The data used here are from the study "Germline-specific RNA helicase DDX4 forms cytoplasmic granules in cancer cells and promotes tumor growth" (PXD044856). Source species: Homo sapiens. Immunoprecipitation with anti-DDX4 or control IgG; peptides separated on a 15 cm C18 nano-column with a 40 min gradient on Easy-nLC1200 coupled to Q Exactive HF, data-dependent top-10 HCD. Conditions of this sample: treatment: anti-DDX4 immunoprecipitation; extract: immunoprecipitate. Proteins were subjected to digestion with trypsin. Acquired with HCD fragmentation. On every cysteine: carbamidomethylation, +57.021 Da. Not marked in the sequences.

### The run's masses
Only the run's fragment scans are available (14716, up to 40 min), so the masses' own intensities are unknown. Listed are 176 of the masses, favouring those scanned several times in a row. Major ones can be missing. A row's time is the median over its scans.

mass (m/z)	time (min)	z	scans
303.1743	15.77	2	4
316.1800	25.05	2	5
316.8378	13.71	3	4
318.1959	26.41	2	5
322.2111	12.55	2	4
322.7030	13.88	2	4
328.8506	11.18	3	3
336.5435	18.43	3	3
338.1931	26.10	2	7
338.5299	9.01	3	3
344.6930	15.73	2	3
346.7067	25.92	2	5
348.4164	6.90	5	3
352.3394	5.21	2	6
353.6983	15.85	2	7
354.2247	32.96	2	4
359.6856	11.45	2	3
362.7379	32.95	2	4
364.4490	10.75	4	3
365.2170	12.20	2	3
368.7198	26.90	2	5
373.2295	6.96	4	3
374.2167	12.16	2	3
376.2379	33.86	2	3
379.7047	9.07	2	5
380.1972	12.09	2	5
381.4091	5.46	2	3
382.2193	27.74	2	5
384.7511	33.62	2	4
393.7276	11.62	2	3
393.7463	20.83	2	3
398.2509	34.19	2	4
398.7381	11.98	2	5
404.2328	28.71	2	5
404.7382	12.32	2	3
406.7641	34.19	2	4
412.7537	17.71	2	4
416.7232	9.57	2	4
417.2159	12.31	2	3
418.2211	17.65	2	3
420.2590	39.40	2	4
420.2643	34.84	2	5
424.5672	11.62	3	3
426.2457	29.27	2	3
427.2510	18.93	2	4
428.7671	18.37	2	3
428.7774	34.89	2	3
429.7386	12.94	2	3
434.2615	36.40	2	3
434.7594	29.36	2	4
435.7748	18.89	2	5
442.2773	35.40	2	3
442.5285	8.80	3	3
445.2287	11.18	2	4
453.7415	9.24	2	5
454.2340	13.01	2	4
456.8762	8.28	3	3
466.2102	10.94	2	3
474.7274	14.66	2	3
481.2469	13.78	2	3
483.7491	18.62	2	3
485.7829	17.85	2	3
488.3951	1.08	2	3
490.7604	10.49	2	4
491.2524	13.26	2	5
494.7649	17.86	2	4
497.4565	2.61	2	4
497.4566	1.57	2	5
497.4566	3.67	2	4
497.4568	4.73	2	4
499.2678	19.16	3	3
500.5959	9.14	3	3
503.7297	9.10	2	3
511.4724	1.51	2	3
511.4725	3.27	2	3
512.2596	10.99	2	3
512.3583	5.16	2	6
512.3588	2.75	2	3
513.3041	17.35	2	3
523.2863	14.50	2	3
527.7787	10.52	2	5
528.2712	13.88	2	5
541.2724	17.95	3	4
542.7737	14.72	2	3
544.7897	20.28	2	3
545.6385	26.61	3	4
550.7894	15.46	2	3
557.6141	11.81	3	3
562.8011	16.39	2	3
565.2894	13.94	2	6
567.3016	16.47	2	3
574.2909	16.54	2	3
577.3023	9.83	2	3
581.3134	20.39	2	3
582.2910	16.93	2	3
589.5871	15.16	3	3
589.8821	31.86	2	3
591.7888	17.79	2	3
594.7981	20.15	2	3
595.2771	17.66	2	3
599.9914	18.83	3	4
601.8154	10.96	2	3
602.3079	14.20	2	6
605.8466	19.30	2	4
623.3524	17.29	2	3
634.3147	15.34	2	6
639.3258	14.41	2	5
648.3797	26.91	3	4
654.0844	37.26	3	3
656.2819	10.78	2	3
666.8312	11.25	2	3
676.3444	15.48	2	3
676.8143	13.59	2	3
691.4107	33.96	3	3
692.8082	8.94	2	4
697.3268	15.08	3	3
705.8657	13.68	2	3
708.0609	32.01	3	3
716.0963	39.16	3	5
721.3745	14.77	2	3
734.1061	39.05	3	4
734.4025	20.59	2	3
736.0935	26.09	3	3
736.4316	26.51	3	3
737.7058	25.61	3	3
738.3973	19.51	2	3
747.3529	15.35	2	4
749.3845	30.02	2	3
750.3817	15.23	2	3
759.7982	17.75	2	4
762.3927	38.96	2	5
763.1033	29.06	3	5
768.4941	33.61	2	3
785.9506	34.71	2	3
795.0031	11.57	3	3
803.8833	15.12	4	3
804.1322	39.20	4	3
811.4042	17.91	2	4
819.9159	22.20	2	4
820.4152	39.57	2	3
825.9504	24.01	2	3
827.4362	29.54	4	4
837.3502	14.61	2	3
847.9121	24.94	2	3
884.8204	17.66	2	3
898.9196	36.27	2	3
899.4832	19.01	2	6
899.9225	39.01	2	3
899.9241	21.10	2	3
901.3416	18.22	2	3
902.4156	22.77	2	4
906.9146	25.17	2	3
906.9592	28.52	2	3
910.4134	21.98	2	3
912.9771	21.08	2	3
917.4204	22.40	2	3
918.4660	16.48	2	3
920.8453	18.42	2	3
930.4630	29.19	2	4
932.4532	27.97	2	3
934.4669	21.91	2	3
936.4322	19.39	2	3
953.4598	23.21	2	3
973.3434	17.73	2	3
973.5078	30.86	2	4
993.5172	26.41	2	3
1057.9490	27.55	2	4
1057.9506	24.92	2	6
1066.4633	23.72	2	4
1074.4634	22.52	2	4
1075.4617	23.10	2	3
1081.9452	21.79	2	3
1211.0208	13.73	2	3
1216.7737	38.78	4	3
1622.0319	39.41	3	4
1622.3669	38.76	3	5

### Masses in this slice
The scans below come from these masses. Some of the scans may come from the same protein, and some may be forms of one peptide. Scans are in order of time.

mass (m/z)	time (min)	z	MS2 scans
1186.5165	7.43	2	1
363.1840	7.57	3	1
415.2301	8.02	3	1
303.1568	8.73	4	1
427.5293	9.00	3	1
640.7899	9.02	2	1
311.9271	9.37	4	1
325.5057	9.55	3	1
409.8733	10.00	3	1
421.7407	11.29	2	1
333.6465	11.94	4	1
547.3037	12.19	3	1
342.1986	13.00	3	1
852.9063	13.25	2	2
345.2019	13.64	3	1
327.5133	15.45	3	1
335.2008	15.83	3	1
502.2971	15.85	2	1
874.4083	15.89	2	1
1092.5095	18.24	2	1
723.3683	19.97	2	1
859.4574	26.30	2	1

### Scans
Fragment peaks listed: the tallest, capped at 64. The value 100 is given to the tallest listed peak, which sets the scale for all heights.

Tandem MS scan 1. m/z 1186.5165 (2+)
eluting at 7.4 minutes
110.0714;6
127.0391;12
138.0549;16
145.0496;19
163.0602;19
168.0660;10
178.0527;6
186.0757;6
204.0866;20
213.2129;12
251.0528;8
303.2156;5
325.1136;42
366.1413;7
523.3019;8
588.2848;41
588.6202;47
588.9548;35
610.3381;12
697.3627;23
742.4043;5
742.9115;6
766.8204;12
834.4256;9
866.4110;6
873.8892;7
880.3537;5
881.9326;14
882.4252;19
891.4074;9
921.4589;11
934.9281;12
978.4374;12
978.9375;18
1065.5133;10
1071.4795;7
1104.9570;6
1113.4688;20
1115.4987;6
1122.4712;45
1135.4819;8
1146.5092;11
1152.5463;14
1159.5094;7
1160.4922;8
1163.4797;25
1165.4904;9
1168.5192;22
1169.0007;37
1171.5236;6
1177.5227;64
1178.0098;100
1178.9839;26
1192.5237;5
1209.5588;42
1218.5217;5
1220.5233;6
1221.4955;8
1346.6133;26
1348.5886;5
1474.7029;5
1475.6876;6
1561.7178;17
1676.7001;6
Peptide matches:
* SGSGQSSGYSQHGSGSSHSSGYRK - almost certain, 99%
Annotation:
110.0714;6 <Imm-H>
127.0391;12 <?>
138.0549;16 <?>
145.0496;19 <?>
163.0602;19 <?>
168.0660;10 <?>
178.0527;6 <?>
186.0757;6 <?>
204.0866;20 <?>
213.2129;12 <?>
251.0528;8 <?>
303.2156;5 <y2>
325.1136;42 <?>
366.1413;7 <?>
523.3019;8 <y4>
588.2848;41 <?>
588.6202;47 <?>
588.9548;35 <?>
610.3381;12 <y5>
697.3627;23 <y6>
742.4043;5 <?>
742.9115;6 <?>
766.8204;12 <?>
834.4256;9 <y7>
866.4110;6 <?>
873.8892;7 <?>
880.3537;5 <b10-H2O>
881.9326;14 <?>
882.4252;19 <?>
891.4074;9 <y17(2+)>
921.4589;11 <y8>
934.9281;12 <y18(2+)>
978.4374;12 <y19(2+)>
978.9375;18 <y19(2+) isotope>
1065.5133;10 <y10>
1071.4795;7 <?>
1104.9570;6 <b23-NH3(2+)>
1113.4688;20 <b23(2+)>
1115.4987;6 <?>
1122.4712;45 <?>
1135.4819;8 <a12>
1146.5092;11 <?>
1152.5463;14 <y11>
1159.5094;7 <?>
1160.4922;8 <?>
1163.4797;25 <b12>
1165.4904;9 <?>
1168.5192;22 <?>
1169.0007;37 <?>
1171.5236;6 <?>
1177.5227;64 <precursor-H2O(2+)>
1178.0098;100 <precursor-NH3(2+)>
1178.9839;26 <?>
1192.5237;5 <?>
1209.5588;42 <y12>
1218.5217;5 <?>
1220.5233;6 <?>
1221.4955;8 <?>
1346.6133;26 <?>
1348.5886;5 <?>
1474.7029;5 <?>
1475.6876;6 <?>
1561.7178;17 <y15>
1676.7001;6 <?>

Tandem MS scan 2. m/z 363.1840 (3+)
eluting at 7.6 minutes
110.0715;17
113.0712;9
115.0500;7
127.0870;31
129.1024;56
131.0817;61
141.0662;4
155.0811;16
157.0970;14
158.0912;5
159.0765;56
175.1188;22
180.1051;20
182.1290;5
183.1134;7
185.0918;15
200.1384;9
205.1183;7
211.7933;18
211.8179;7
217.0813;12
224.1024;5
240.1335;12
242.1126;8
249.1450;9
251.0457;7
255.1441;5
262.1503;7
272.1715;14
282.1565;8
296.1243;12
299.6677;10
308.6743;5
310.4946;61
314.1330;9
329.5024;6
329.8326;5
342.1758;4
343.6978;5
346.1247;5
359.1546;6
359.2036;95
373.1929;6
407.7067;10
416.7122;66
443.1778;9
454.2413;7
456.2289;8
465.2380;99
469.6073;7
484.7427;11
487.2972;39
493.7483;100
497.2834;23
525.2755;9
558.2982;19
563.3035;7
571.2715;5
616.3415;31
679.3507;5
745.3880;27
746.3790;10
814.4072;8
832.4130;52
Peptide matches:
* TGPSEEKPSR - almost certain, 99%
Annotation:
110.0715;17 <?>
113.0712;9 <?>
115.0500;7 <?>
127.0870;31 <int GP-CO>
129.1024;56 <?>
131.0817;61 <a2>
141.0662;4 <b2-H2O>
155.0811;16 <int GP>
157.0970;14 <int PS-CO>
158.0912;5 <y1-NH3>
159.0765;56 <b2>
175.1188;22 <y1>
180.1051;20 <y3(2+)>
182.1290;5 <?>
183.1134;7 <?>
185.0918;15 <int PS>
200.1384;9 <?>
205.1183;7 <?>
211.7933;18 <?>
211.8179;7 <?>
217.0813;12 <int SE>
224.1024;5 <int GPS-H2O>
240.1335;12 <?>
242.1126;8 <int GPS>
249.1450;9 <?>
251.0457;7 <?>
255.1441;5 <?>
262.1503;7 <y2>
272.1715;14 <?>
282.1565;8 <?>
296.1243;12 <int PSE-H2O>
299.6677;10 <y5-H2O(2+)>
308.6743;5 <y5(2+)>
310.4946;61 <y8(3+)>
314.1330;9 <int PSE>
329.5024;6 <y9(3+)>
329.8326;5 <?>
342.1758;4 <y3-NH3>
343.6978;5 <?>
346.1247;5 <int SEE>
359.1546;6 <?>
359.2036;95 <y3>
373.1929;6 <y6(2+)>
407.7067;10 <y7-H2O(2+)>
416.7122;66 <y7(2+)>
443.1778;9 <int PSEE>
454.2413;7 <?>
456.2289;8 <y8-H2O(2+)>
465.2380;99 <y8(2+)>
469.6073;7 <?>
484.7427;11 <y9-H2O(2+)>
487.2972;39 <y4>
493.7483;100 <y9(2+)>
497.2834;23 <?>
525.2755;9 <?>
558.2982;19 <?>
563.3035;7 <?>
571.2715;5 <int PSEEK>
616.3415;31 <y5>
679.3507;5 <?>
745.3880;27 <y6>
746.3790;10 <?>
814.4072;8 <y7-H2O>
832.4130;52 <y7>

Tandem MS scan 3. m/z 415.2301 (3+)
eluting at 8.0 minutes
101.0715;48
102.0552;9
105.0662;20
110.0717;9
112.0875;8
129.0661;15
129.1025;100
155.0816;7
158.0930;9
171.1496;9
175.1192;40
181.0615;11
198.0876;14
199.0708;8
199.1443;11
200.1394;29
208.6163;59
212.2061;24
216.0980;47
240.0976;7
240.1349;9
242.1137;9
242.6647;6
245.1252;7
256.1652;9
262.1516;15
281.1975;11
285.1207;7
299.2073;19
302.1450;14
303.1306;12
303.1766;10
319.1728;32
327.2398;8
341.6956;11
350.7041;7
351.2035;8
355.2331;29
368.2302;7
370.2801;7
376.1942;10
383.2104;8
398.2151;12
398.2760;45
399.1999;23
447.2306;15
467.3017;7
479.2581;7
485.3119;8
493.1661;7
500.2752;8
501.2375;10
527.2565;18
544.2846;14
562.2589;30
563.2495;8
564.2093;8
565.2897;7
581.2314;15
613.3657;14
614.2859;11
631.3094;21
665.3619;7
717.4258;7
Peptide matches:
* AKVVSQSQPGSR - almost certain, 99%
Annotation:
101.0715;48 <Imm-Q>
102.0552;9 <?>
105.0662;20 <?>
110.0717;9 <?>
112.0875;8 <Imm-R-NH3>
129.0661;15 <?>
129.1025;100 <?>
155.0816;7 <int PG>
158.0930;9 <y1-NH3>
171.1496;9 <int VV-CO>
175.1192;40 <y1>
181.0615;11 <?>
198.0876;14 <int SQ-H2O>
199.0708;8 <?>
199.1443;11 <int VV>
200.1394;29 <b2>
208.6163;59 <y4(2+)>
212.2061;24 <?>
216.0980;47 <int SQ>
240.0976;7 <?>
240.1349;9 <?>
242.1137;9 <int PGS>
242.6647;6 <?>
245.1252;7 <y2-NH3>
256.1652;9 <?>
262.1516;15 <y2>
281.1975;11 <b3-H2O>
285.1207;7 <int SQS-H2O>
299.2073;19 <b3>
302.1450;14 <y3-NH3>
303.1306;12 <int SQS>
303.1766;10 <?>
319.1728;32 <y3>
327.2398;8 <int KVV>
341.6956;11 <b7-H2O(2+)>
350.7041;7 <b7(2+)>
351.2035;8 <?>
355.2331;29 <?>
368.2302;7 <?>
370.2801;7 <a4>
376.1942;10 <?>
383.2104;8 <?>
398.2151;12 <y4-H2O>
398.2760;45 <b4>
399.1999;23 <y4-NH3>
447.2306;15 <?>
467.3017;7 <b5-H2O>
479.2581;7 <?>
485.3119;8 <b5>
493.1661;7 <?>
500.2752;8 <?>
501.2375;10 <?>
527.2565;18 <y5-NH3>
544.2846;14 <y5>
562.2589;30 <?>
563.2495;8 <?>
564.2093;8 <?>
565.2897;7 <?>
581.2314;15 <?>
613.3657;14 <b6>
614.2859;11 <y6-NH3>
631.3094;21 <?>
665.3619;7 <?>
717.4258;7 <?>

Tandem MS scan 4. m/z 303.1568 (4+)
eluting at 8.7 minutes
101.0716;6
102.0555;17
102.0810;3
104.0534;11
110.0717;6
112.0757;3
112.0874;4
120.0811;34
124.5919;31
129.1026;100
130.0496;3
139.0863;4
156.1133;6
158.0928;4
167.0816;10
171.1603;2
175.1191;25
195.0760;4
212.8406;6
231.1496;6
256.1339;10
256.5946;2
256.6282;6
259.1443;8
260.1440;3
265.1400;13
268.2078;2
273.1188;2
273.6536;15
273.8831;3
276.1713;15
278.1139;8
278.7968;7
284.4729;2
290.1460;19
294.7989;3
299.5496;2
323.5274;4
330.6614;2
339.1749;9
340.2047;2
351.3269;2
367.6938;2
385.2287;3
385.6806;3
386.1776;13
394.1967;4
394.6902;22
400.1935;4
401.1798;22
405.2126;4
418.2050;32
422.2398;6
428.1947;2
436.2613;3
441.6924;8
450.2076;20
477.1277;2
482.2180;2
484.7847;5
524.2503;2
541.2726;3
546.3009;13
Peptide matches:
* KFEQMKQDR - almost certain, 99%
Annotation:
101.0716;6 <Imm-Q>
102.0555;17 <Imm-E>
102.0810;3 <?>
104.0534;11 <Imm-M>
110.0717;6 <?>
112.0757;3 <?>
112.0874;4 <Imm-R-NH3>
120.0811;34 <Imm-F>
124.5919;31 <?>
129.1026;100 <?>
130.0496;3 <?>
139.0863;4 <?>
156.1133;6 <?>
158.0928;4 <y1-NH3>
167.0816;10 <?>
171.1603;2 <?>
175.1191;25 <y1>
195.0760;4 <?>
212.8406;6 <?>
231.1496;6 <?>
256.1339;10 <?>
256.5946;2 <?>
256.6282;6 <?>
259.1443;8 <b2-NH3>
260.1440;3 <int MK>
265.1400;13 <y4-NH3(2+)>
268.2078;2 <?>
273.1188;2 <y2-NH3>
273.6536;15 <y4(2+)>
273.8831;3 <?>
276.1713;15 <b2>
278.1139;8 <?>
278.7968;7 <?>
284.4729;2 <?>
290.1460;19 <y2>
294.7989;3 <?>
299.5496;2 <?>
323.5274;4 <?>
330.6614;2 <y5-NH3(2+)>
339.1749;9 <y5(2+)>
340.2047;2 <?>
351.3269;2 <?>
367.6938;2 <?>
385.2287;3 <?>
385.6806;3 <?>
386.1776;13 <?>
394.1967;4 <y6-H2O(2+)>
394.6902;22 <y6-NH3(2+)>
400.1935;4 <y3-H2O>
401.1798;22 <y3-NH3>
405.2126;4 <b3>
418.2050;32 <y3>
422.2398;6 <?>
428.1947;2 <?>
436.2613;3 <?>
441.6924;8 <?>
450.2076;20 <?>
477.1277;2 <?>
482.2180;2 <?>
484.7847;5 <?>
524.2503;2 <?>
541.2726;3 <?>
546.3009;13 <y4>

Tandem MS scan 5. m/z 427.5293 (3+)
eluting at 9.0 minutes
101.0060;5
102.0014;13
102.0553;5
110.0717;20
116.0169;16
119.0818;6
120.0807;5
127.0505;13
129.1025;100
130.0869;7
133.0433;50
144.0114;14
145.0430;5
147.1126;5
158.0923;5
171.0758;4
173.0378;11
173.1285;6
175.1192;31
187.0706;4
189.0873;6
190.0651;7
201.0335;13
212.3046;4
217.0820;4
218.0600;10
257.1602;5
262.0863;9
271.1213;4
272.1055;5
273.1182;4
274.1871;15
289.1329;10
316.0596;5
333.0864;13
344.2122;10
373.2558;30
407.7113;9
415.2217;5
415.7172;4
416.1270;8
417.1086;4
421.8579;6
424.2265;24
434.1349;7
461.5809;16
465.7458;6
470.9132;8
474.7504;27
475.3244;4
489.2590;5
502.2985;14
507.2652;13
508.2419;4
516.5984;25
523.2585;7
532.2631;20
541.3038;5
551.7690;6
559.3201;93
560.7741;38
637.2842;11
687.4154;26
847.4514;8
Peptide matches:
* CGDTCKGEVVR - almost certain, 99%
Annotation:
101.0060;5 <?>
102.0014;13 <?>
102.0553;5 <Imm-E>
110.0717;20 <?>
116.0169;16 <?>
119.0818;6 <?>
120.0807;5 <?>
127.0505;13 <?>
129.1025;100 <?>
130.0869;7 <?>
133.0433;50 <a1>
144.0114;14 <?>
145.0430;5 <?>
147.1126;5 <?>
158.0923;5 <y1-NH3>
171.0758;4 <?>
173.0378;11 <?>
173.1285;6 <?>
175.1192;31 <y1>
187.0706;4 <int GE>
189.0873;6 <int DT-CO>
190.0651;7 <a2>
201.0335;13 <?>
212.3046;4 <?>
217.0820;4 <int DT>
218.0600;10 <b2>
257.1602;5 <y2-NH3>
262.0863;9 <int TC>
271.1213;4 <?>
272.1055;5 <?>
273.1182;4 <?>
274.1871;15 <y2>
289.1329;10 <int CK>
316.0596;5 <?>
333.0864;13 <b3>
344.2122;10 <y6(2+)>
373.2558;30 <y3>
407.7113;9 <?>
415.2217;5 <y7-H2O(2+)>
415.7172;4 <y7-NH3(2+)>
416.1270;8 <b4-H2O>
417.1086;4 <?>
421.8579;6 <precursor-NH3(3+)>
424.2265;24 <y7(2+)>
434.1349;7 <b4>
461.5809;16 <?>
465.7458;6 <y8-H2O(2+)>
470.9132;8 <?>
474.7504;27 <y8(2+)>
475.3244;4 <?>
489.2590;5 <?>
502.2985;14 <y4>
507.2652;13 <?>
508.2419;4 <?>
516.5984;25 <?>
523.2585;7 <y9-H2O(2+)>
532.2631;20 <y9(2+)>
541.3038;5 <y5-H2O>
551.7690;6 <y10-H2O(2+)>
559.3201;93 <y5>
560.7741;38 <y10(2+)>
637.2842;11 <?>
687.4154;26 <y6>
847.4514;8 <y7>

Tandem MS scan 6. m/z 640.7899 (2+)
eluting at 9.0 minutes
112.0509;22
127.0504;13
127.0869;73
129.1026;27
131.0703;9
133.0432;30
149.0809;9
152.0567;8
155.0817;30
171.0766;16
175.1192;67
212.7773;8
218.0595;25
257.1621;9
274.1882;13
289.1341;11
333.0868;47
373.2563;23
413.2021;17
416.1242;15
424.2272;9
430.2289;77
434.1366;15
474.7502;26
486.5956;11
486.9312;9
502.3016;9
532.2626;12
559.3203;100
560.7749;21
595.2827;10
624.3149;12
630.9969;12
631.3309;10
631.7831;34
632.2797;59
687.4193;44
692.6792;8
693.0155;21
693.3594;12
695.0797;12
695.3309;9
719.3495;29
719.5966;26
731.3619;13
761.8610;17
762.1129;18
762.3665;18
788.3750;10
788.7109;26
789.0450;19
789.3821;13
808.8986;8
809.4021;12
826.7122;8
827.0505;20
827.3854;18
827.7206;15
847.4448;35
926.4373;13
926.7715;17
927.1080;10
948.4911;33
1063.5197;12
Same neutral mass as scan 5, in a different charge state and at about the same time. Shared peaks include scan 5's y4, y5, y6, y7, y7(2+), y8(2+), y9(2+) and y10(2+).
Peptide matches:
* CGDTCKGEVVR - almost certain, 99%
Annotation:
112.0509;22 <?>
127.0504;13 <?>
127.0869;73 <?>
129.1026;27 <?>
131.0703;9 <?>
133.0432;30 <a1>
149.0809;9 <?>
152.0567;8 <?>
155.0817;30 <?>
171.0766;16 <?>
175.1192;67 <y1>
212.7773;8 <?>
218.0595;25 <b2>
257.1621;9 <y2-NH3>
274.1882;13 <y2>
289.1341;11 <int CK>
333.0868;47 <b3>
373.2563;23 <y3>
413.2021;17 <?>
416.1242;15 <b4-H2O>
424.2272;9 <y7(2+)>
430.2289;77 <?>
434.1366;15 <b4>
474.7502;26 <y8(2+)>
486.5956;11 <?>
486.9312;9 <?>
502.3016;9 <y4>
532.2626;12 <y9(2+)>
559.3203;100 <y5>
560.7749;21 <y10(2+)>
595.2827;10 <?>
624.3149;12 <?>
630.9969;12 <?>
631.3309;10 <?>
631.7831;34 <precursor-H2O(2+)>
632.2797;59 <precursor-NH3(2+)>
687.4193;44 <y6>
692.6792;8 <?>
693.0155;21 <?>
693.3594;12 <?>
695.0797;12 <?>
695.3309;9 <?>
719.3495;29 <?>
719.5966;26 <?>
731.3619;13 <?>
761.8610;17 <?>
762.1129;18 <?>
762.3665;18 <?>
788.3750;10 <?>
788.7109;26 <?>
789.0450;19 <?>
789.3821;13 <?>
808.8986;8 <?>
809.4021;12 <?>
826.7122;8 <?>
827.0505;20 <?>
827.3854;18 <?>
827.7206;15 <?>
847.4448;35 <y7>
926.4373;13 <?>
926.7715;17 <?>
927.1080;10 <?>
948.4911;33 <y8>
1063.5197;12 <y9>

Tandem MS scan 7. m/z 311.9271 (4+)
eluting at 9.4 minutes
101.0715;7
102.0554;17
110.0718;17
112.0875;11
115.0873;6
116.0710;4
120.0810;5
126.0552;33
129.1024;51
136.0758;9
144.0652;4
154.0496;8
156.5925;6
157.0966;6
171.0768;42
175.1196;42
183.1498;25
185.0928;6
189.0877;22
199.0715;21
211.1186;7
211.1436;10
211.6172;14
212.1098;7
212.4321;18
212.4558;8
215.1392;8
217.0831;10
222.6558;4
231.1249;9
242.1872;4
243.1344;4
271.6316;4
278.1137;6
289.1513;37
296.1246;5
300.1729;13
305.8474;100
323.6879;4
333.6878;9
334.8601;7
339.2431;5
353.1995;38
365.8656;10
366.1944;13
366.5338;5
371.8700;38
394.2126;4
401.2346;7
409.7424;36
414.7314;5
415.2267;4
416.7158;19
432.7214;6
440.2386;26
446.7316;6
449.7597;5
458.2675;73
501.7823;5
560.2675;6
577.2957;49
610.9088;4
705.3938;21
Peptide matches:
* IESPLKHQHR - almost certain, 99%
Annotation:
101.0715;7 <Imm-Q>
102.0554;17 <Imm-E>
110.0718;17 <Imm-H>
112.0875;11 <Imm-R-NH3>
115.0873;6 <?>
116.0710;4 <?>
120.0810;5 <?>
126.0552;33 <?>
129.1024;51 <?>
136.0758;9 <?>
144.0652;4 <?>
154.0496;8 <?>
156.5925;6 <y2(2+)>
157.0966;6 <int SP-CO>
171.0768;42 <?>
175.1196;42 <y1>
183.1498;25 <int PL-CO>
185.0928;6 <int SP>
189.0877;22 <int ES-CO>
199.0715;21 <int ES-H2O>
211.1186;7 <?>
211.1436;10 <int PL>
211.6172;14 <?>
212.1098;7 <y3-NH3(2+)>
212.4321;18 <?>
212.4558;8 <?>
215.1392;8 <a2>
217.0831;10 <int ES>
222.6558;4 <?>
231.1249;9 <?>
242.1872;4 <int LK>
243.1344;4 <b2>
271.6316;4 <?>
278.1137;6 <?>
289.1513;37 <y4(2+)>
296.1246;5 <?>
300.1729;13 <?>
305.8474;100 <y7(3+)>
323.6879;4 <?>
333.6878;9 <?>
334.8601;7 <y8(3+)>
339.2431;5 <?>
353.1995;38 <y5(2+)>
365.8656;10 <?>
366.1944;13 <?>
366.5338;5 <?>
371.8700;38 <?>
394.2126;4 <?>
401.2346;7 <?>
409.7424;36 <y6(2+)>
414.7314;5 <?>
415.2267;4 <?>
416.7158;19 <?>
432.7214;6 <?>
440.2386;26 <y3>
446.7316;6 <?>
449.7597;5 <y7-NH3(2+)>
458.2675;73 <y7(2+)>
501.7823;5 <y8(2+)>
560.2675;6 <y4-NH3>
577.2957;49 <y4>
610.9088;4 <?>
705.3938;21 <y5>

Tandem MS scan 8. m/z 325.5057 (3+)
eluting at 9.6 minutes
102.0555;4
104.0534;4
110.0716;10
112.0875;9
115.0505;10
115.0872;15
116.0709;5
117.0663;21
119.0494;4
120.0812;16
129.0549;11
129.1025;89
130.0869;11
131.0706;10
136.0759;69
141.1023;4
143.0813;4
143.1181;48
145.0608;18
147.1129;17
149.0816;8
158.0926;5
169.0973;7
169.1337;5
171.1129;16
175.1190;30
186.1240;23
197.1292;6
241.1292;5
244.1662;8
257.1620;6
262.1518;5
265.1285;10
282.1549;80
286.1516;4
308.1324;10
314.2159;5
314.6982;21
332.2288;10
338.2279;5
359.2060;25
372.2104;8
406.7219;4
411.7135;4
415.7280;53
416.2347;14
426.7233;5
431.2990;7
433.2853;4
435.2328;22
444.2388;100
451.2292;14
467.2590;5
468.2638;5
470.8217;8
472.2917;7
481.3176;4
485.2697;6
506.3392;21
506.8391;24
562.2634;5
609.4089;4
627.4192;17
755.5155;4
Peptide matches:
* SGSDRLPSR - almost certain, 99%
Annotation:
102.0555;4 <?>
104.0534;4 <?>
110.0716;10 <?>
112.0875;9 <Imm-R-NH3>
115.0505;10 <?>
115.0872;15 <?>
116.0709;5 <?>
117.0663;21 <a2>
119.0494;4 <?>
120.0812;16 <?>
129.0549;11 <?>
129.1025;89 <?>
130.0869;11 <?>
131.0706;10 <?>
136.0759;69 <?>
141.1023;4 <?>
143.0813;4 <?>
143.1181;48 <?>
145.0608;18 <b2>
147.1129;17 <?>
149.0816;8 <?>
158.0926;5 <y1-NH3>
169.0973;7 <?>
169.1337;5 <?>
171.1129;16 <?>
175.1190;30 <y1>
186.1240;23 <?>
197.1292;6 <?>
241.1292;5 <?>
244.1662;8 <?>
257.1620;6 <?>
262.1518;5 <y2>
265.1285;10 <?>
282.1549;80 <?>
286.1516;4 <?>
308.1324;10 <?>
314.2159;5 <?>
314.6982;21 <y5(2+)>
332.2288;10 <?>
338.2279;5 <?>
359.2060;25 <y3>
372.2104;8 <y6(2+)>
406.7219;4 <y7-H2O(2+)>
411.7135;4 <?>
415.7280;53 <y7(2+)>
416.2347;14 <?>
426.7233;5 <?>
431.2990;7 <?>
433.2853;4 <?>
435.2328;22 <y8-H2O(2+)>
444.2388;100 <y8(2+)>
451.2292;14 <?>
467.2590;5 <?>
468.2638;5 <?>
470.8217;8 <?>
472.2917;7 <y4>
481.3176;4 <?>
485.2697;6 <?>
506.3392;21 <?>
506.8391;24 <?>
562.2634;5 <?>
609.4089;4 <?>
627.4192;17 <?>
755.5155;4 <?>

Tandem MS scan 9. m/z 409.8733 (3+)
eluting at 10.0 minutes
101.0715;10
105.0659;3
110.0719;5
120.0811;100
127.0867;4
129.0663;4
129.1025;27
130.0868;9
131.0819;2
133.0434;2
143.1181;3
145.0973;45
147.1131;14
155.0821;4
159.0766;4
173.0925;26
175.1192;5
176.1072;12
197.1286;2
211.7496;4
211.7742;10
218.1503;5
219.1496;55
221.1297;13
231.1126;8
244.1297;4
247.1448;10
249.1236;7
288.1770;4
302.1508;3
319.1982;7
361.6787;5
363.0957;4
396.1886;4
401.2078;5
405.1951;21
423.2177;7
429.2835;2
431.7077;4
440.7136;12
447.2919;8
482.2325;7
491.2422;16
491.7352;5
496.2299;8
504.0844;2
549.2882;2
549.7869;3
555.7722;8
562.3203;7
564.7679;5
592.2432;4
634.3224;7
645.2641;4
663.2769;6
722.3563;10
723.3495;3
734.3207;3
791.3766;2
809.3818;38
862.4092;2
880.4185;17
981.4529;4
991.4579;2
Peptide matches:
* VFTASCDKTAK - almost certain, 99%
Annotation:
101.0715;10 <?>
105.0659;3 <?>
110.0719;5 <?>
120.0811;100 <Imm-F>
127.0867;4 <?>
129.0663;4 <?>
129.1025;27 <y1-H2O>
130.0868;9 <y1-NH3>
131.0819;2 <int AS-CO>
133.0434;2 <Imm-C(cam)>
143.1181;3 <?>
145.0973;45 <int TA-CO>
147.1131;14 <y1>
155.0821;4 <int TA-H2O>
159.0766;4 <int AS>
173.0925;26 <int TA>
175.1192;5 <?>
176.1072;12 <?>
197.1286;2 <?>
211.7496;4 <?>
211.7742;10 <?>
218.1503;5 <y2>
219.1496;55 <a2>
221.1297;13 <int FT-CO>
231.1126;8 <int FT-H2O>
244.1297;4 <int DK>
247.1448;10 <b2>
249.1236;7 <int FT>
288.1770;4 <?>
302.1508;3 <?>
319.1982;7 <y3>
361.6787;5 <y6(2+)>
363.0957;4 <int SCD>
396.1886;4 <y7-H2O(2+)>
401.2078;5 <?>
405.1951;21 <y7(2+)>
423.2177;7 <?>
429.2835;2 <y4-H2O>
431.7077;4 <y8-H2O(2+)>
440.7136;12 <y8(2+)>
447.2919;8 <y4>
482.2325;7 <y9-H2O(2+)>
491.2422;16 <y9(2+)>
491.7352;5 <?>
496.2299;8 <?>
504.0844;2 <?>
549.2882;2 <?>
549.7869;3 <?>
555.7722;8 <y10-H2O(2+)>
562.3203;7 <y5>
564.7679;5 <y10(2+)>
592.2432;4 <?>
634.3224;7 <?>
645.2641;4 <?>
663.2769;6 <?>
722.3563;10 <y6>
723.3495;3 <?>
734.3207;3 <?>
791.3766;2 <y7-H2O>
809.3818;38 <y7>
862.4092;2 <y8-H2O>
880.4185;17 <y8>
981.4529;4 <?>
991.4579;2 <?>

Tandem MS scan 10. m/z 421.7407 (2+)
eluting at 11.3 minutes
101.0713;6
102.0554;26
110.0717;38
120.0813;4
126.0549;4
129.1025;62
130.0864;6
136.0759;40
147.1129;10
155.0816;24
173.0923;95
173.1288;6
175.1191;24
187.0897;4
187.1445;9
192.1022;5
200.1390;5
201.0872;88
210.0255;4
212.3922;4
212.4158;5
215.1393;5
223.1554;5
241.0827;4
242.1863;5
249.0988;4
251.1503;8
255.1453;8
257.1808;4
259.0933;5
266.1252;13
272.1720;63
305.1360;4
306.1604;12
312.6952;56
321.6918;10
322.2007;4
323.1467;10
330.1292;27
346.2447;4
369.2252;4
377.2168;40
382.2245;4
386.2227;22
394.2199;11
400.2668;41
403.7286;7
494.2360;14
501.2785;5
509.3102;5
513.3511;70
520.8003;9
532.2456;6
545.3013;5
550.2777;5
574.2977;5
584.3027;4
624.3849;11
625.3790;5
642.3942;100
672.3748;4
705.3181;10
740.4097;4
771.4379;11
Peptide matches:
* AEELKPR - almost certain, 99%
Annotation:
101.0713;6 <?>
102.0554;26 <Imm-E>
110.0717;38 <?>
120.0813;4 <?>
126.0549;4 <?>
129.1025;62 <?>
130.0864;6 <?>
136.0759;40 <?>
147.1129;10 <?>
155.0816;24 <?>
173.0923;95 <a2>
173.1288;6 <?>
175.1191;24 <y1>
187.0897;4 <?>
187.1445;9 <?>
192.1022;5 <?>
200.1390;5 <?>
201.0872;88 <b2>
210.0255;4 <?>
212.3922;4 <?>
212.4158;5 <?>
215.1393;5 <?>
223.1554;5 <?>
241.0827;4 <int EE-H2O>
242.1863;5 <int LK>
249.0988;4 <?>
251.1503;8 <?>
255.1453;8 <y2-NH3>
257.1808;4 <y4(2+)>
259.0933;5 <int EE>
266.1252;13 <?>
272.1720;63 <y2>
305.1360;4 <?>
306.1604;12 <?>
312.6952;56 <y5-H2O(2+)>
321.6918;10 <?>
322.2007;4 <?>
323.1467;10 <?>
330.1292;27 <b3>
346.2447;4 <?>
369.2252;4 <?>
377.2168;40 <y6-H2O(2+)>
382.2245;4 <?>
386.2227;22 <y6(2+)>
394.2199;11 <?>
400.2668;41 <y3>
403.7286;7 <?>
494.2360;14 <?>
501.2785;5 <?>
509.3102;5 <?>
513.3511;70 <y4>
520.8003;9 <?>
532.2456;6 <?>
545.3013;5 <?>
550.2777;5 <?>
574.2977;5 <?>
584.3027;4 <?>
624.3849;11 <y5-H2O>
625.3790;5 <?>
642.3942;100 <y5>
672.3748;4 <?>
705.3181;10 <?>
740.4097;4 <?>
771.4379;11 <y6>

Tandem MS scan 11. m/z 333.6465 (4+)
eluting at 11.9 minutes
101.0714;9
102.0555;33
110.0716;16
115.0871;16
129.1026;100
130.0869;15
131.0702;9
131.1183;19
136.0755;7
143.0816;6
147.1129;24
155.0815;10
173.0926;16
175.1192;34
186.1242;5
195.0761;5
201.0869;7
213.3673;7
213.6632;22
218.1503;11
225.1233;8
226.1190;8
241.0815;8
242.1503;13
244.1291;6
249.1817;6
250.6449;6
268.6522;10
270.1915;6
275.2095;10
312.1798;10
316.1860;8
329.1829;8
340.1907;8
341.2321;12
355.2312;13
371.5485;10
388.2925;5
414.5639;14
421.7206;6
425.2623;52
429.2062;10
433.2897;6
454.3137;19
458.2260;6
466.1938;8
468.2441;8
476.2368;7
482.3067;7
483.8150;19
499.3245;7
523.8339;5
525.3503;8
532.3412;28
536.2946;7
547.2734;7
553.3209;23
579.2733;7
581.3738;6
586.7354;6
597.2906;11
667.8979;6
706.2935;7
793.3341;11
Peptide matches: no confident match

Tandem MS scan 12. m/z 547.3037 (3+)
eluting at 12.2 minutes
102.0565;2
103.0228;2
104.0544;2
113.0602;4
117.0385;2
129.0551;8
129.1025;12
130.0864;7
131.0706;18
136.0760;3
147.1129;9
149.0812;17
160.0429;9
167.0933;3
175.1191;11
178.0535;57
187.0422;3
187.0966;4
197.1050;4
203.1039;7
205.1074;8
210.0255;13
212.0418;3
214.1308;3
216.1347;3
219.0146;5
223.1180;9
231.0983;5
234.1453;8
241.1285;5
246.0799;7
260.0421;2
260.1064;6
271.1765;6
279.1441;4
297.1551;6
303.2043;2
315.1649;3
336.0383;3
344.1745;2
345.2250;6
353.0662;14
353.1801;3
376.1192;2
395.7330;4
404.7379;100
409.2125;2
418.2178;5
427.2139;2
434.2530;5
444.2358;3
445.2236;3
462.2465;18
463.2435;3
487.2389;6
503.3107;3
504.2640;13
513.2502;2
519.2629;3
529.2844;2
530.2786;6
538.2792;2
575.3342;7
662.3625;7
Peptide matches: none found

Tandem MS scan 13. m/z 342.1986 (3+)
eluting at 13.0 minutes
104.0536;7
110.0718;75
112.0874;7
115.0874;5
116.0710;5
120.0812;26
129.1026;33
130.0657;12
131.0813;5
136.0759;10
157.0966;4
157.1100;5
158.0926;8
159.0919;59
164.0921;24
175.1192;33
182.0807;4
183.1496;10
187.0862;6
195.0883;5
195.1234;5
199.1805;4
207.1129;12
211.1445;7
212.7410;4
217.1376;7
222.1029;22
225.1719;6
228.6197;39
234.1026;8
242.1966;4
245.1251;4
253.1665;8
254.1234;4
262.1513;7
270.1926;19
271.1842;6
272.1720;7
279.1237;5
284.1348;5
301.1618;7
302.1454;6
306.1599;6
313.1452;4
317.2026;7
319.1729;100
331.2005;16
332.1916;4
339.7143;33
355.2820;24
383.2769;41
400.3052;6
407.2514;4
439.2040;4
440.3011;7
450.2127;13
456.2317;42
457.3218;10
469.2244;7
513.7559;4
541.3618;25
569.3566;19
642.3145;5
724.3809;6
Peptide matches:
* RLLWHGSR - almost certain, 99%
Annotation:
104.0536;7 <?>
110.0718;75 <Imm-H>
112.0874;7 <Imm-R-NH3>
115.0874;5 <?>
116.0710;5 <?>
120.0812;26 <?>
129.1026;33 <?>
130.0657;12 <?>
131.0813;5 <?>
136.0759;10 <?>
157.0966;4 <?>
157.1100;5 <y1-H2O>
158.0926;8 <y1-NH3>
159.0919;59 <Imm-W>
164.0921;24 <?>
175.1192;33 <y1>
182.0807;4 <?>
183.1496;10 <?>
187.0862;6 <?>
195.0883;5 <int HG>
195.1234;5 <?>
199.1805;4 <?>
207.1129;12 <?>
211.1445;7 <?>
212.7410;4 <?>
217.1376;7 <?>
222.1029;22 <?>
225.1719;6 <?>
228.6197;39 <y4(2+)>
234.1026;8 <?>
242.1966;4 <a2>
245.1251;4 <y2-NH3>
253.1665;8 <b2-NH3>
254.1234;4 <?>
262.1513;7 <y2>
270.1926;19 <b2>
271.1842;6 <?>
272.1720;7 <?>
279.1237;5 <?>
284.1348;5 <?>
301.1618;7 <y3-H2O>
302.1454;6 <y3-NH3>
306.1599;6 <?>
313.1452;4 <y5-NH3(2+)>
317.2026;7 <?>
319.1729;100 <y3>
331.2005;16 <?>
332.1916;4 <?>
339.7143;33 <?>
355.2820;24 <a3>
383.2769;41 <b3>
400.3052;6 <?>
407.2514;4 <?>
439.2040;4 <y4-NH3>
440.3011;7 <?>
450.2127;13 <?>
456.2317;42 <y4>
457.3218;10 <?>
469.2244;7 <?>
513.7559;4 <?>
541.3618;25 <a4>
569.3566;19 <b4>
642.3145;5 <y5>
724.3809;6 <?>

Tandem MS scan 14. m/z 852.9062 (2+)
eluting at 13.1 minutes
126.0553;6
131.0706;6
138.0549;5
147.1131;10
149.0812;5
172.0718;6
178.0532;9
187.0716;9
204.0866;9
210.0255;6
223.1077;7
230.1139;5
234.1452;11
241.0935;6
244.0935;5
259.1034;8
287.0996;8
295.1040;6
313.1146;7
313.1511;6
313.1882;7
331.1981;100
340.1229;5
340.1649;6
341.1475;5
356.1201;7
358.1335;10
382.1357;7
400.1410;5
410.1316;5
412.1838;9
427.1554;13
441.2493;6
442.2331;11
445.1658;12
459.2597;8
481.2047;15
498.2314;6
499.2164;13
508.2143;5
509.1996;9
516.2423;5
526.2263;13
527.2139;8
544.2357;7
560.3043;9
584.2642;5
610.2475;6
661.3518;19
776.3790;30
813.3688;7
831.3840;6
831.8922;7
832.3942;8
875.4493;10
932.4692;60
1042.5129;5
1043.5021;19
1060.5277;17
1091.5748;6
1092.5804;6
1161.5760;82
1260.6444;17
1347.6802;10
Peptide matches:
* ADGNSVTQGVDTTQPSK - almost certain, 99%
Annotation:
126.0553;6 <?>
131.0706;6 <?>
138.0549;5 <?>
147.1131;10 <y1>
149.0812;5 <?>
172.0718;6 <int GN>
178.0532;9 <?>
187.0716;9 <b2>
204.0866;9 <?>
210.0255;6 <?>
223.1077;7 <?>
230.1139;5 <int TQ>
234.1452;11 <y2>
241.0935;6 <int GNS-H2O>
244.0935;5 <b3>
259.1034;8 <int GNS>
287.0996;8 <int DGN>
295.1040;6 <?>
313.1146;7 <?>
313.1511;6 <int QPS>
313.1882;7 <y3-H2O>
331.1981;100 <y3>
340.1229;5 <b4-H2O>
340.1649;6 <?>
341.1475;5 <?>
356.1201;7 <?>
358.1335;10 <b4>
382.1357;7 <?>
400.1410;5 <?>
410.1316;5 <?>
412.1838;9 <?>
427.1554;13 <b5-H2O>
441.2493;6 <y4-H2O>
442.2331;11 <y4-NH3>
445.1658;12 <b5>
459.2597;8 <y4>
481.2047;15 <?>
498.2314;6 <?>
499.2164;13 <?>
508.2143;5 <?>
509.1996;9 <?>
516.2423;5 <a6>
526.2263;13 <b6-H2O>
527.2139;8 <b6-NH3>
544.2357;7 <b6>
560.3043;9 <y5>
584.2642;5 <?>
610.2475;6 <?>
661.3518;19 <y6>
776.3790;30 <y7>
813.3688;7 <?>
831.3840;6 <?>
831.8922;7 <?>
832.3942;8 <?>
875.4493;10 <y8>
932.4692;60 <y9>
1042.5129;5 <y10-H2O>
1043.5021;19 <y10-NH3>
1060.5277;17 <y10>
1091.5748;6 <?>
1092.5804;6 <?>
1161.5760;82 <y11>
1260.6444;17 <y12>
1347.6802;10 <y13>

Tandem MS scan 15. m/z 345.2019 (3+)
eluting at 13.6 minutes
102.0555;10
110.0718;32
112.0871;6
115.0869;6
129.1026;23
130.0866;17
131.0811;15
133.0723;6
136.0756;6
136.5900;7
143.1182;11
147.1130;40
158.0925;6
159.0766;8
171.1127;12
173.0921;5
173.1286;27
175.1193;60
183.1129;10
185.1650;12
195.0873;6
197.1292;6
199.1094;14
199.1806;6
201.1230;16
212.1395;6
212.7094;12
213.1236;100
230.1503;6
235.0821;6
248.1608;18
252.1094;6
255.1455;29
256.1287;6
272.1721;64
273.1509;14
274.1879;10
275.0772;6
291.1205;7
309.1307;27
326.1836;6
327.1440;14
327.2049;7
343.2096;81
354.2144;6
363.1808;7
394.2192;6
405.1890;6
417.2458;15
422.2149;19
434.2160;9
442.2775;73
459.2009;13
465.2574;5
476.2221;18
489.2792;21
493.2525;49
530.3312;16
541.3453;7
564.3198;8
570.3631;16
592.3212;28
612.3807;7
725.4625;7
Peptide matches:
* NGHLAVVAPR - almost certain, 98%
Annotation:
102.0555;10 <?>
110.0718;32 <Imm-H>
112.0871;6 <Imm-R-NH3>
115.0869;6 <?>
129.1026;23 <?>
130.0866;17 <?>
131.0811;15 <?>
133.0723;6 <?>
136.0756;6 <?>
136.5900;7 <y2(2+)>
143.1182;11 <int AV-CO>
147.1130;40 <?>
158.0925;6 <y1-NH3>
159.0766;8 <?>
171.1127;12 <int AV>
173.0921;5 <?>
173.1286;27 <?>
175.1193;60 <y1>
183.1129;10 <?>
185.1650;12 <?>
195.0873;6 <int GH>
197.1292;6 <?>
199.1094;14 <?>
199.1806;6 <?>
201.1230;16 <?>
212.1395;6 <?>
212.7094;12 <?>
213.1236;100 <?>
230.1503;6 <?>
235.0821;6 <?>
248.1608;18 <?>
252.1094;6 <?>
255.1455;29 <y2-NH3>
256.1287;6 <?>
272.1721;64 <y2>
273.1509;14 <?>
274.1879;10 <?>
275.0772;6 <?>
291.1205;7 <b3-H2O>
309.1307;27 <b3>
326.1836;6 <y3-NH3>
327.1440;14 <?>
327.2049;7 <?>
343.2096;81 <y3>
354.2144;6 <?>
363.1808;7 <?>
394.2192;6 <a4>
405.1890;6 <b4-NH3>
417.2458;15 <?>
422.2149;19 <b4>
434.2160;9 <?>
442.2775;73 <y4>
459.2009;13 <?>
465.2574;5 <a5>
476.2221;18 <b5-NH3>
489.2792;21 <?>
493.2525;49 <b5>
530.3312;16 <?>
541.3453;7 <y5>
564.3198;8 <?>
570.3631;16 <?>
592.3212;28 <b6>
612.3807;7 <y6>
725.4625;7 <y7>

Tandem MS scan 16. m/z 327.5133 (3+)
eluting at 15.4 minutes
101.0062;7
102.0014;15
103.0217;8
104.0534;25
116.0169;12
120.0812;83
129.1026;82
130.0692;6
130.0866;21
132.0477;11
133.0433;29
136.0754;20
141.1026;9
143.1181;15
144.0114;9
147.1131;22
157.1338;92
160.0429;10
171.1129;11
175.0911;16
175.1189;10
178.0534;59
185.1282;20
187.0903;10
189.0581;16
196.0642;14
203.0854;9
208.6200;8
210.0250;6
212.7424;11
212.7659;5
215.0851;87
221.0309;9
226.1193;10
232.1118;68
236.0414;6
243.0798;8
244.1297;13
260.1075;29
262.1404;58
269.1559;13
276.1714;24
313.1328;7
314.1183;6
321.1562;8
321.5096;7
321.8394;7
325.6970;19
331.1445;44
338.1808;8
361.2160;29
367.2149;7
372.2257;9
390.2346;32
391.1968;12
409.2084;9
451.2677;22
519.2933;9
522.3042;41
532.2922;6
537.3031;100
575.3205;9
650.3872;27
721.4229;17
Peptide matches:
* CVAIFKDK - almost certain, 99%
Annotation:
101.0062;7 <?>
102.0014;15 <?>
103.0217;8 <?>
104.0534;25 <?>
116.0169;12 <?>
120.0812;83 <Imm-F>
129.1026;82 <y1-H2O>
130.0692;6 <?>
130.0866;21 <y1-NH3>
132.0477;11 <?>
133.0433;29 <a1>
136.0754;20 <?>
141.1026;9 <?>
143.1181;15 <int VA-CO>
144.0114;9 <?>
147.1131;22 <y1>
157.1338;92 <int AI-CO>
160.0429;10 <?>
171.1129;11 <int VA>
175.0911;16 <?>
175.1189;10 <?>
178.0534;59 <?>
185.1282;20 <int AI>
187.0903;10 <?>
189.0581;16 <?>
196.0642;14 <?>
203.0854;9 <?>
208.6200;8 <?>
210.0250;6 <?>
212.7424;11 <?>
212.7659;5 <?>
215.0851;87 <?>
221.0309;9 <?>
226.1193;10 <?>
232.1118;68 <a2>
236.0414;6 <?>
243.0798;8 <?>
244.1297;13 <y2-H2O>
260.1075;29 <b2>
262.1404;58 <y2>
269.1559;13 <y4(2+)>
276.1714;24 <int FK>
313.1328;7 <b3-H2O>
314.1183;6 <?>
321.1562;8 <?>
321.5096;7 <precursor-H2O(3+)>
321.8394;7 <precursor-NH3(3+)>
325.6970;19 <y5(2+)>
331.1445;44 <b3>
338.1808;8 <?>
361.2160;29 <y6(2+)>
367.2149;7 <?>
372.2257;9 <y3-H2O>
390.2346;32 <y3>
391.1968;12 <int FKD>
409.2084;9 <?>
451.2677;22 <?>
519.2933;9 <y4-H2O>
522.3042;41 <?>
532.2922;6 <?>
537.3031;100 <y4>
575.3205;9 <?>
650.3872;27 <y5>
721.4229;17 <y6>

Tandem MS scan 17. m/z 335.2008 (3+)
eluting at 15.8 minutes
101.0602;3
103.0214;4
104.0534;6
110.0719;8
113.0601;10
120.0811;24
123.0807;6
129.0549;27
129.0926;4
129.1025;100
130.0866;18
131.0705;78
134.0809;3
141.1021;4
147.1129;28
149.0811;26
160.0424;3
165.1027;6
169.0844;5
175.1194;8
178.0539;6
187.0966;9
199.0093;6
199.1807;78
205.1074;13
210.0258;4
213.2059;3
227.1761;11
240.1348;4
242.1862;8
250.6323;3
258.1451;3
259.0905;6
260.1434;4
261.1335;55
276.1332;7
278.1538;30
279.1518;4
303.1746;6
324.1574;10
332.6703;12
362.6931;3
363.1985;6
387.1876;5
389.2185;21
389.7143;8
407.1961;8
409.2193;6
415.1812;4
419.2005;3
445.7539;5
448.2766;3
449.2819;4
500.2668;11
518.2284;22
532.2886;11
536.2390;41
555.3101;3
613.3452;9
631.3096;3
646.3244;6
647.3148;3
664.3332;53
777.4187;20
Peptide matches:
* LILKEEMK - almost certain, 99%
Annotation:
101.0602;3 <?>
103.0214;4 <?>
104.0534;6 <Imm-M>
110.0719;8 <?>
113.0601;10 <?>
120.0811;24 <?>
123.0807;6 <?>
129.0549;27 <?>
129.0926;4 <?>
129.1025;100 <y1-H2O>
130.0866;18 <y1-NH3>
131.0705;78 <?>
134.0809;3 <?>
141.1021;4 <?>
147.1129;28 <y1>
149.0811;26 <?>
160.0424;3 <?>
165.1027;6 <?>
169.0844;5 <?>
175.1194;8 <?>
178.0539;6 <?>
187.0966;9 <?>
199.0093;6 <?>
199.1807;78 <a2>
205.1074;13 <?>
210.0258;4 <?>
213.2059;3 <?>
227.1761;11 <b2>
240.1348;4 <int KE-H2O>
242.1862;8 <int LK>
250.6323;3 <?>
258.1451;3 <int KE>
259.0905;6 <int EE>
260.1434;4 <y2-H2O>
261.1335;55 <?>
276.1332;7 <?>
278.1538;30 <y2>
279.1518;4 <?>
303.1746;6 <?>
324.1574;10 <y5-NH3(2+)>
332.6703;12 <y5(2+)>
362.6931;3 <?>
363.1985;6 <?>
387.1876;5 <int KEE>
389.2185;21 <?>
389.7143;8 <?>
407.1961;8 <y3>
409.2193;6 <?>
415.1812;4 <?>
419.2005;3 <?>
445.7539;5 <y7(2+)>
448.2766;3 <?>
449.2819;4 <?>
500.2668;11 <?>
518.2284;22 <y4-H2O>
532.2886;11 <?>
536.2390;41 <y4>
555.3101;3 <?>
613.3452;9 <?>
631.3096;3 <?>
646.3244;6 <y5-H2O>
647.3148;3 <?>
664.3332;53 <y5>
777.4187;20 <y6>

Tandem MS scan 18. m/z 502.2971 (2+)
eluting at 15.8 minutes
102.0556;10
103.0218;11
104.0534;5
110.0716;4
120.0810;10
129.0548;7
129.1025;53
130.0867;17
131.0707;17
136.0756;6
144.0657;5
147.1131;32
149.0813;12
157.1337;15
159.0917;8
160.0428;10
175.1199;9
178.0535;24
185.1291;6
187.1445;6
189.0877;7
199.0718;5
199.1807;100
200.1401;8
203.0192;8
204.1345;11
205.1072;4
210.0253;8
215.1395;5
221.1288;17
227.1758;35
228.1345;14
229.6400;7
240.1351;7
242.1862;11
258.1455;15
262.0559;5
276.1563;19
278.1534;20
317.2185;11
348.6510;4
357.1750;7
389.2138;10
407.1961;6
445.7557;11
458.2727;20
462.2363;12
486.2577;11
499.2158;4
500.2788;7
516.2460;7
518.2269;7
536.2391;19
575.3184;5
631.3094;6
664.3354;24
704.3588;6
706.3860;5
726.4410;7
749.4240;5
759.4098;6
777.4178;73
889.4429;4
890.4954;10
The same neutral mass as scan 17, at another charge and at about the same time. Shared peaks include that scan's b2, y1, y2, y3, y4, y5, y6 and y7(2+).
Peptide matches:
* LILKEEMK - almost certain, 99%
Annotation:
102.0556;10 <Imm-E>
103.0218;11 <?>
104.0534;5 <Imm-M>
110.0716;4 <?>
120.0810;10 <?>
129.0548;7 <?>
129.1025;53 <y1-H2O>
130.0867;17 <y1-NH3>
131.0707;17 <?>
136.0756;6 <?>
144.0657;5 <?>
147.1131;32 <y1>
149.0813;12 <?>
157.1337;15 <?>
159.0917;8 <?>
160.0428;10 <?>
175.1199;9 <?>
178.0535;24 <?>
185.1291;6 <?>
187.1445;6 <?>
189.0877;7 <?>
199.0718;5 <?>
199.1807;100 <a2>
200.1401;8 <?>
203.0192;8 <?>
204.1345;11 <?>
205.1072;4 <?>
210.0253;8 <?>
215.1395;5 <?>
221.1288;17 <?>
227.1758;35 <b2>
228.1345;14 <?>
229.6400;7 <?>
240.1351;7 <int KE-H2O>
242.1862;11 <int LK>
258.1455;15 <int KE>
262.0559;5 <?>
276.1563;19 <?>
278.1534;20 <y2>
317.2185;11 <?>
348.6510;4 <?>
357.1750;7 <?>
389.2138;10 <y6(2+)>
407.1961;6 <y3>
445.7557;11 <y7(2+)>
458.2727;20 <?>
462.2363;12 <?>
486.2577;11 <?>
499.2158;4 <?>
500.2788;7 <?>
516.2460;7 <?>
518.2269;7 <y4-H2O>
536.2391;19 <y4>
575.3184;5 <?>
631.3094;6 <?>
664.3354;24 <y5>
704.3588;6 <?>
706.3860;5 <?>
726.4410;7 <b6>
749.4240;5 <?>
759.4098;6 <y6-H2O>
777.4178;73 <y6>
889.4429;4 <?>
890.4954;10 <y7>

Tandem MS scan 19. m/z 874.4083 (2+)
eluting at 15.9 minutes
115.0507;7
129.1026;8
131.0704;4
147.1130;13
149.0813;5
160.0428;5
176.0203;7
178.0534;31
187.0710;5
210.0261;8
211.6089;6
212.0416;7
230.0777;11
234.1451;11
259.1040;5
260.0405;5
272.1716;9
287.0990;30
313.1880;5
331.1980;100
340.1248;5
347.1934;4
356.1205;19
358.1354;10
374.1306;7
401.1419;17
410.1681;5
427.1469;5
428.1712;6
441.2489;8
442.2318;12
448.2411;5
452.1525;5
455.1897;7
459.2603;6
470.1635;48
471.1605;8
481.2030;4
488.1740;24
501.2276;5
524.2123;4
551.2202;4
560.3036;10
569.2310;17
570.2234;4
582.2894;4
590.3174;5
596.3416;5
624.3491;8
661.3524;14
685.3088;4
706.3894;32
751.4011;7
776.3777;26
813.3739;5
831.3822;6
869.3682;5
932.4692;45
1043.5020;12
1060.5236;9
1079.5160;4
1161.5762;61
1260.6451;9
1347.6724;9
Against scan 14, this peptide measures about 43.00 Da heavier. Shared peaks include that scan's y5, y6, y7, y9, y10, y11, y12 and y13. Moved by the same mass: scan 14's b2 to 230.0777, b3 to 287.0990, b4 to 401.1419, b5 to 488.1740.
Peptide matches:
* (+43.01)-ADGNSVTQGVDTTQPSK - highly likely, 85%
Annotation:
115.0507;7 <b1>
129.1026;8 <y1-H2O>
131.0704;4 <?>
147.1130;13 <y1>
149.0813;5 <?>
160.0428;5 <?>
176.0203;7 <?>
178.0534;31 <?>
187.0710;5 <?>
210.0261;8 <?>
211.6089;6 <?>
212.0416;7 <?>
230.0777;11 <b2>
234.1451;11 <y2>
259.1040;5 <a3>
260.0405;5 <?>
272.1716;9 <?>
287.0990;30 <b3>
313.1880;5 <y3-H2O>
331.1980;100 <y3>
340.1248;5 <?>
347.1934;4 <?>
356.1205;19 <?>
358.1354;10 <?>
374.1306;7 <int DGNS>
401.1419;17 <b4>
410.1681;5 <?>
427.1469;5 <?>
428.1712;6 <?>
441.2489;8 <y4-H2O>
442.2318;12 <y4-NH3>
448.2411;5 <?>
452.1525;5 <?>
455.1897;7 <?>
459.2603;6 <y4>
470.1635;48 <b5-H2O>
471.1605;8 <?>
481.2030;4 <?>
488.1740;24 <b5>
501.2276;5 <?>
524.2123;4 <?>
551.2202;4 <?>
560.3036;10 <y5>
569.2310;17 <b6-H2O>
570.2234;4 <?>
582.2894;4 <?>
590.3174;5 <?>
596.3416;5 <?>
624.3491;8 <?>
661.3524;14 <y6>
685.3088;4 <?>
706.3894;32 <?>
751.4011;7 <?>
776.3777;26 <y7>
813.3739;5 <?>
831.3822;6 <?>
869.3682;5 <?>
932.4692;45 <y9>
1043.5020;12 <y10-NH3>
1060.5236;9 <y10>
1079.5160;4 <?>
1161.5762;61 <y11>
1260.6451;9 <y12>
1347.6724;9 <y13>

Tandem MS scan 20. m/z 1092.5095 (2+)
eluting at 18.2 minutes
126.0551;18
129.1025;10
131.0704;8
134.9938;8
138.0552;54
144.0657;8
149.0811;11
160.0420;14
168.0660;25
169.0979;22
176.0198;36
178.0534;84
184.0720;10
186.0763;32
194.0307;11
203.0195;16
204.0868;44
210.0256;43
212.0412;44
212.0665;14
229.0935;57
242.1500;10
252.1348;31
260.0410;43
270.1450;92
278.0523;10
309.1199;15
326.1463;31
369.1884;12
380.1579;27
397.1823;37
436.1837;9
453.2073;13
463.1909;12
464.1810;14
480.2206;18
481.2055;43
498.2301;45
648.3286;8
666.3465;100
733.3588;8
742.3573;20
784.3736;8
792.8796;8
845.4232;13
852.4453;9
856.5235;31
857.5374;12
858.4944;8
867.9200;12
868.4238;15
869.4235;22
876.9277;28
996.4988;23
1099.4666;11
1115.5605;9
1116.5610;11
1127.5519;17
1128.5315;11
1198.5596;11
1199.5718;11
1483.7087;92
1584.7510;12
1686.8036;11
Peptide matches: no peptide assigned

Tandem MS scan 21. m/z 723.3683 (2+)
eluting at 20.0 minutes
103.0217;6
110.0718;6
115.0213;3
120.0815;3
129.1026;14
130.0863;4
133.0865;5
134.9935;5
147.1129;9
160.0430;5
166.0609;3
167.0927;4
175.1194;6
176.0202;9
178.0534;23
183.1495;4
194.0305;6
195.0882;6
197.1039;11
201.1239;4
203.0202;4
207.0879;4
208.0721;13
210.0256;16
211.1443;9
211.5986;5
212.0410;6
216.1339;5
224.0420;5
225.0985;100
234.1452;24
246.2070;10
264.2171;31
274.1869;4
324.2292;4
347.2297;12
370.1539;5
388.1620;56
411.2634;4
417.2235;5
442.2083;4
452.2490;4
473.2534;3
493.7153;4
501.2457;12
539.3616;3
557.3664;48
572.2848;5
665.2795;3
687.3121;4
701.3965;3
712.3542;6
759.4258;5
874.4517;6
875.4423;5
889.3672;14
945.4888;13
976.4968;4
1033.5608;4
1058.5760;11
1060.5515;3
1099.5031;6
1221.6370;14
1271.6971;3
Peptide matches:
* SHYLADSDPLISK - almost certain, 99%
Annotation:
103.0217;6 <?>
110.0718;6 <Imm-H>
115.0213;3 <?>
120.0815;3 <?>
129.1026;14 <y1-H2O>
130.0863;4 <y1-NH3>
133.0865;5 <?>
134.9935;5 <?>
147.1129;9 <y1>
160.0430;5 <?>
166.0609;3 <?>
167.0927;4 <?>
175.1194;6 <?>
176.0202;9 <?>
178.0534;23 <?>
183.1495;4 <int PL-CO>
194.0305;6 <?>
195.0882;6 <?>
197.1039;11 <a2>
201.1239;4 <int IS>
203.0202;4 <?>
207.0879;4 <b2-H2O>
208.0721;13 <?>
210.0256;16 <?>
211.1443;9 <int PL>
211.5986;5 <?>
212.0410;6 <?>
216.1339;5 <y2-H2O>
224.0420;5 <?>
225.0985;100 <b2>
234.1452;24 <y2>
246.2070;10 <?>
264.2171;31 <?>
274.1869;4 <?>
324.2292;4 <int PLI>
347.2297;12 <y3>
370.1539;5 <b3-H2O>
388.1620;56 <b3>
411.2634;4 <int PLIS>
417.2235;5 <?>
442.2083;4 <?>
452.2490;4 <?>
473.2534;3 <y9(2+)>
493.7153;4 <b9(2+)>
501.2457;12 <b4>
539.3616;3 <?>
557.3664;48 <y5>
572.2848;5 <b5>
665.2795;3 <?>
687.3121;4 <b6>
701.3965;3 <?>
712.3542;6 <?>
759.4258;5 <y7>
874.4517;6 <y8>
875.4423;5 <?>
889.3672;14 <b8>
945.4888;13 <y9>
976.4968;4 <?>
1033.5608;4 <?>
1058.5760;11 <y10>
1060.5515;3 <?>
1099.5031;6 <b10>
1221.6370;14 <y11>
1271.6971;3 <?>

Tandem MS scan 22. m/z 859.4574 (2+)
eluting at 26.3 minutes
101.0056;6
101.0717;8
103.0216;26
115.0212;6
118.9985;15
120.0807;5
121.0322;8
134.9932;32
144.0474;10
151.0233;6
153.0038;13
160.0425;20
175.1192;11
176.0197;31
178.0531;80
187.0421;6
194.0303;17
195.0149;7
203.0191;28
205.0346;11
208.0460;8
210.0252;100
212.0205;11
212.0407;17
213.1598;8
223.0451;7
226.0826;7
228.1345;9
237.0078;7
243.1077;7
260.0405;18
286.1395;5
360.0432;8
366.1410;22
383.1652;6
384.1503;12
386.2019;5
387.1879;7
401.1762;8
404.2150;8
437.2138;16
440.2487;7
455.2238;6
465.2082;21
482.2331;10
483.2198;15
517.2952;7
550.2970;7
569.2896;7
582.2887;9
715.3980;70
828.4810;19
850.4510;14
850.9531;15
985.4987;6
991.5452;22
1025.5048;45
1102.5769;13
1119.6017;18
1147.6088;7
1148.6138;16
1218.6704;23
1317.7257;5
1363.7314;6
Peptide matches:
* QNGTVVQYLPTLQEK - almost certain, 99%
Annotation:
101.0056;6 <?>
101.0717;8 <a1>
103.0216;26 <?>
115.0212;6 <?>
118.9985;15 <?>
120.0807;5 <?>
121.0322;8 <?>
134.9932;32 <?>
144.0474;10 <?>
151.0233;6 <?>
153.0038;13 <?>
160.0425;20 <?>
175.1192;11 <?>
176.0197;31 <?>
178.0531;80 <?>
187.0421;6 <?>
194.0303;17 <?>
195.0149;7 <?>
203.0191;28 <?>
205.0346;11 <?>
208.0460;8 <?>
210.0252;100 <?>
212.0205;11 <?>
212.0407;17 <?>
213.1598;8 <?>
223.0451;7 <?>
226.0826;7 <b2-NH3>
228.1345;9 <?>
237.0078;7 <?>
243.1077;7 <b2>
260.0405;18 <?>
286.1395;5 <?>
360.0432;8 <?>
366.1410;22 <?>
383.1652;6 <b4-H2O>
384.1503;12 <b4-NH3>
386.2019;5 <y3-H2O>
387.1879;7 <y3-NH3>
401.1762;8 <b4>
404.2150;8 <y3>
437.2138;16 <?>
440.2487;7 <int PTLQ>
455.2238;6 <?>
465.2082;21 <?>
482.2331;10 <b5-H2O>
483.2198;15 <b5-NH3>
517.2952;7 <y4>
550.2970;7 <?>
569.2896;7 <int PTLQE>
582.2887;9 <b6-NH3>
715.3980;70 <y6>
828.4810;19 <y7>
850.4510;14 <precursor-H2O(2+)>
850.9531;15 <precursor-NH3(2+)>
985.4987;6 <b9-H2O>
991.5452;22 <y8>
1025.5048;45 <?>
1102.5769;13 <y9-NH3>
1119.6017;18 <y9>
1147.6088;7 <?>
1148.6138;16 <?>
1218.6704;23 <y10>
1317.7257;5 <y11>
1363.7314;6 <?>

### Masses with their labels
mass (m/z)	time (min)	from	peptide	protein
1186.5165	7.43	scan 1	SGSGQSSGYSQHGSGSSHSSGYRK	HRNR, a contaminant
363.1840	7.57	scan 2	TGPSEEKPSR	RBM6
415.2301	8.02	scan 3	AKVVSQSQPGSR	a variant or close relative of CLASP1
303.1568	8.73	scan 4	KFEQMKQDR	PABPC1
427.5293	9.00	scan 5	CGDTCKGEVVR	ABLIM3
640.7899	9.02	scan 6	CGDTCKGEVVR	ABLIM3
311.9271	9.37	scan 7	IESPLKHQHR	RAE1
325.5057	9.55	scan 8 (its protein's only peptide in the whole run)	SGSDRLPSR	FAM83H (rests on one peptide)
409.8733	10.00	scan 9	VFTASCDKTAK	RAE1
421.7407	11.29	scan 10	AEELKPR	RAE1
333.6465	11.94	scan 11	unknown	-
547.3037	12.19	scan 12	unknown	-
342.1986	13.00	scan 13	RLLWHGSR	PARP1
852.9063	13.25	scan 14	ADGNSVTQGVDTTQPSK	-
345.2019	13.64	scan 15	NGHLAVVAPR	MYO1C
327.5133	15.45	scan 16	CVAIFKDK	RAE1
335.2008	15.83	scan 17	LILKEEMK	ABLIM3
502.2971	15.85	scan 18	LILKEEMK	ABLIM3
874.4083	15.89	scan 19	(+43.01)-ADGNSVTQGVDTTQPSK	-
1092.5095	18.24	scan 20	unknown	-
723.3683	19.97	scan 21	SHYLADSDPLISK	ABLIM3
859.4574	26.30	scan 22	QNGTVVQYLPTLQEK	NUP214

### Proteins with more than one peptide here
- Scans 5, 6, 17, 18 and 21: 3 peptides of Actin-binding LIM protein 3 (ABLIM3, O94929). These scans cover residues 26-36, 525-532 and 570-582 of its 683 residues.
- Scans 7, 9, 10 and 16: 4 peptides of mRNA export factor RAE1 (RAE1, P78406). These scans cover residues 101-111, 207-224 and 359-365 of its 368 residues.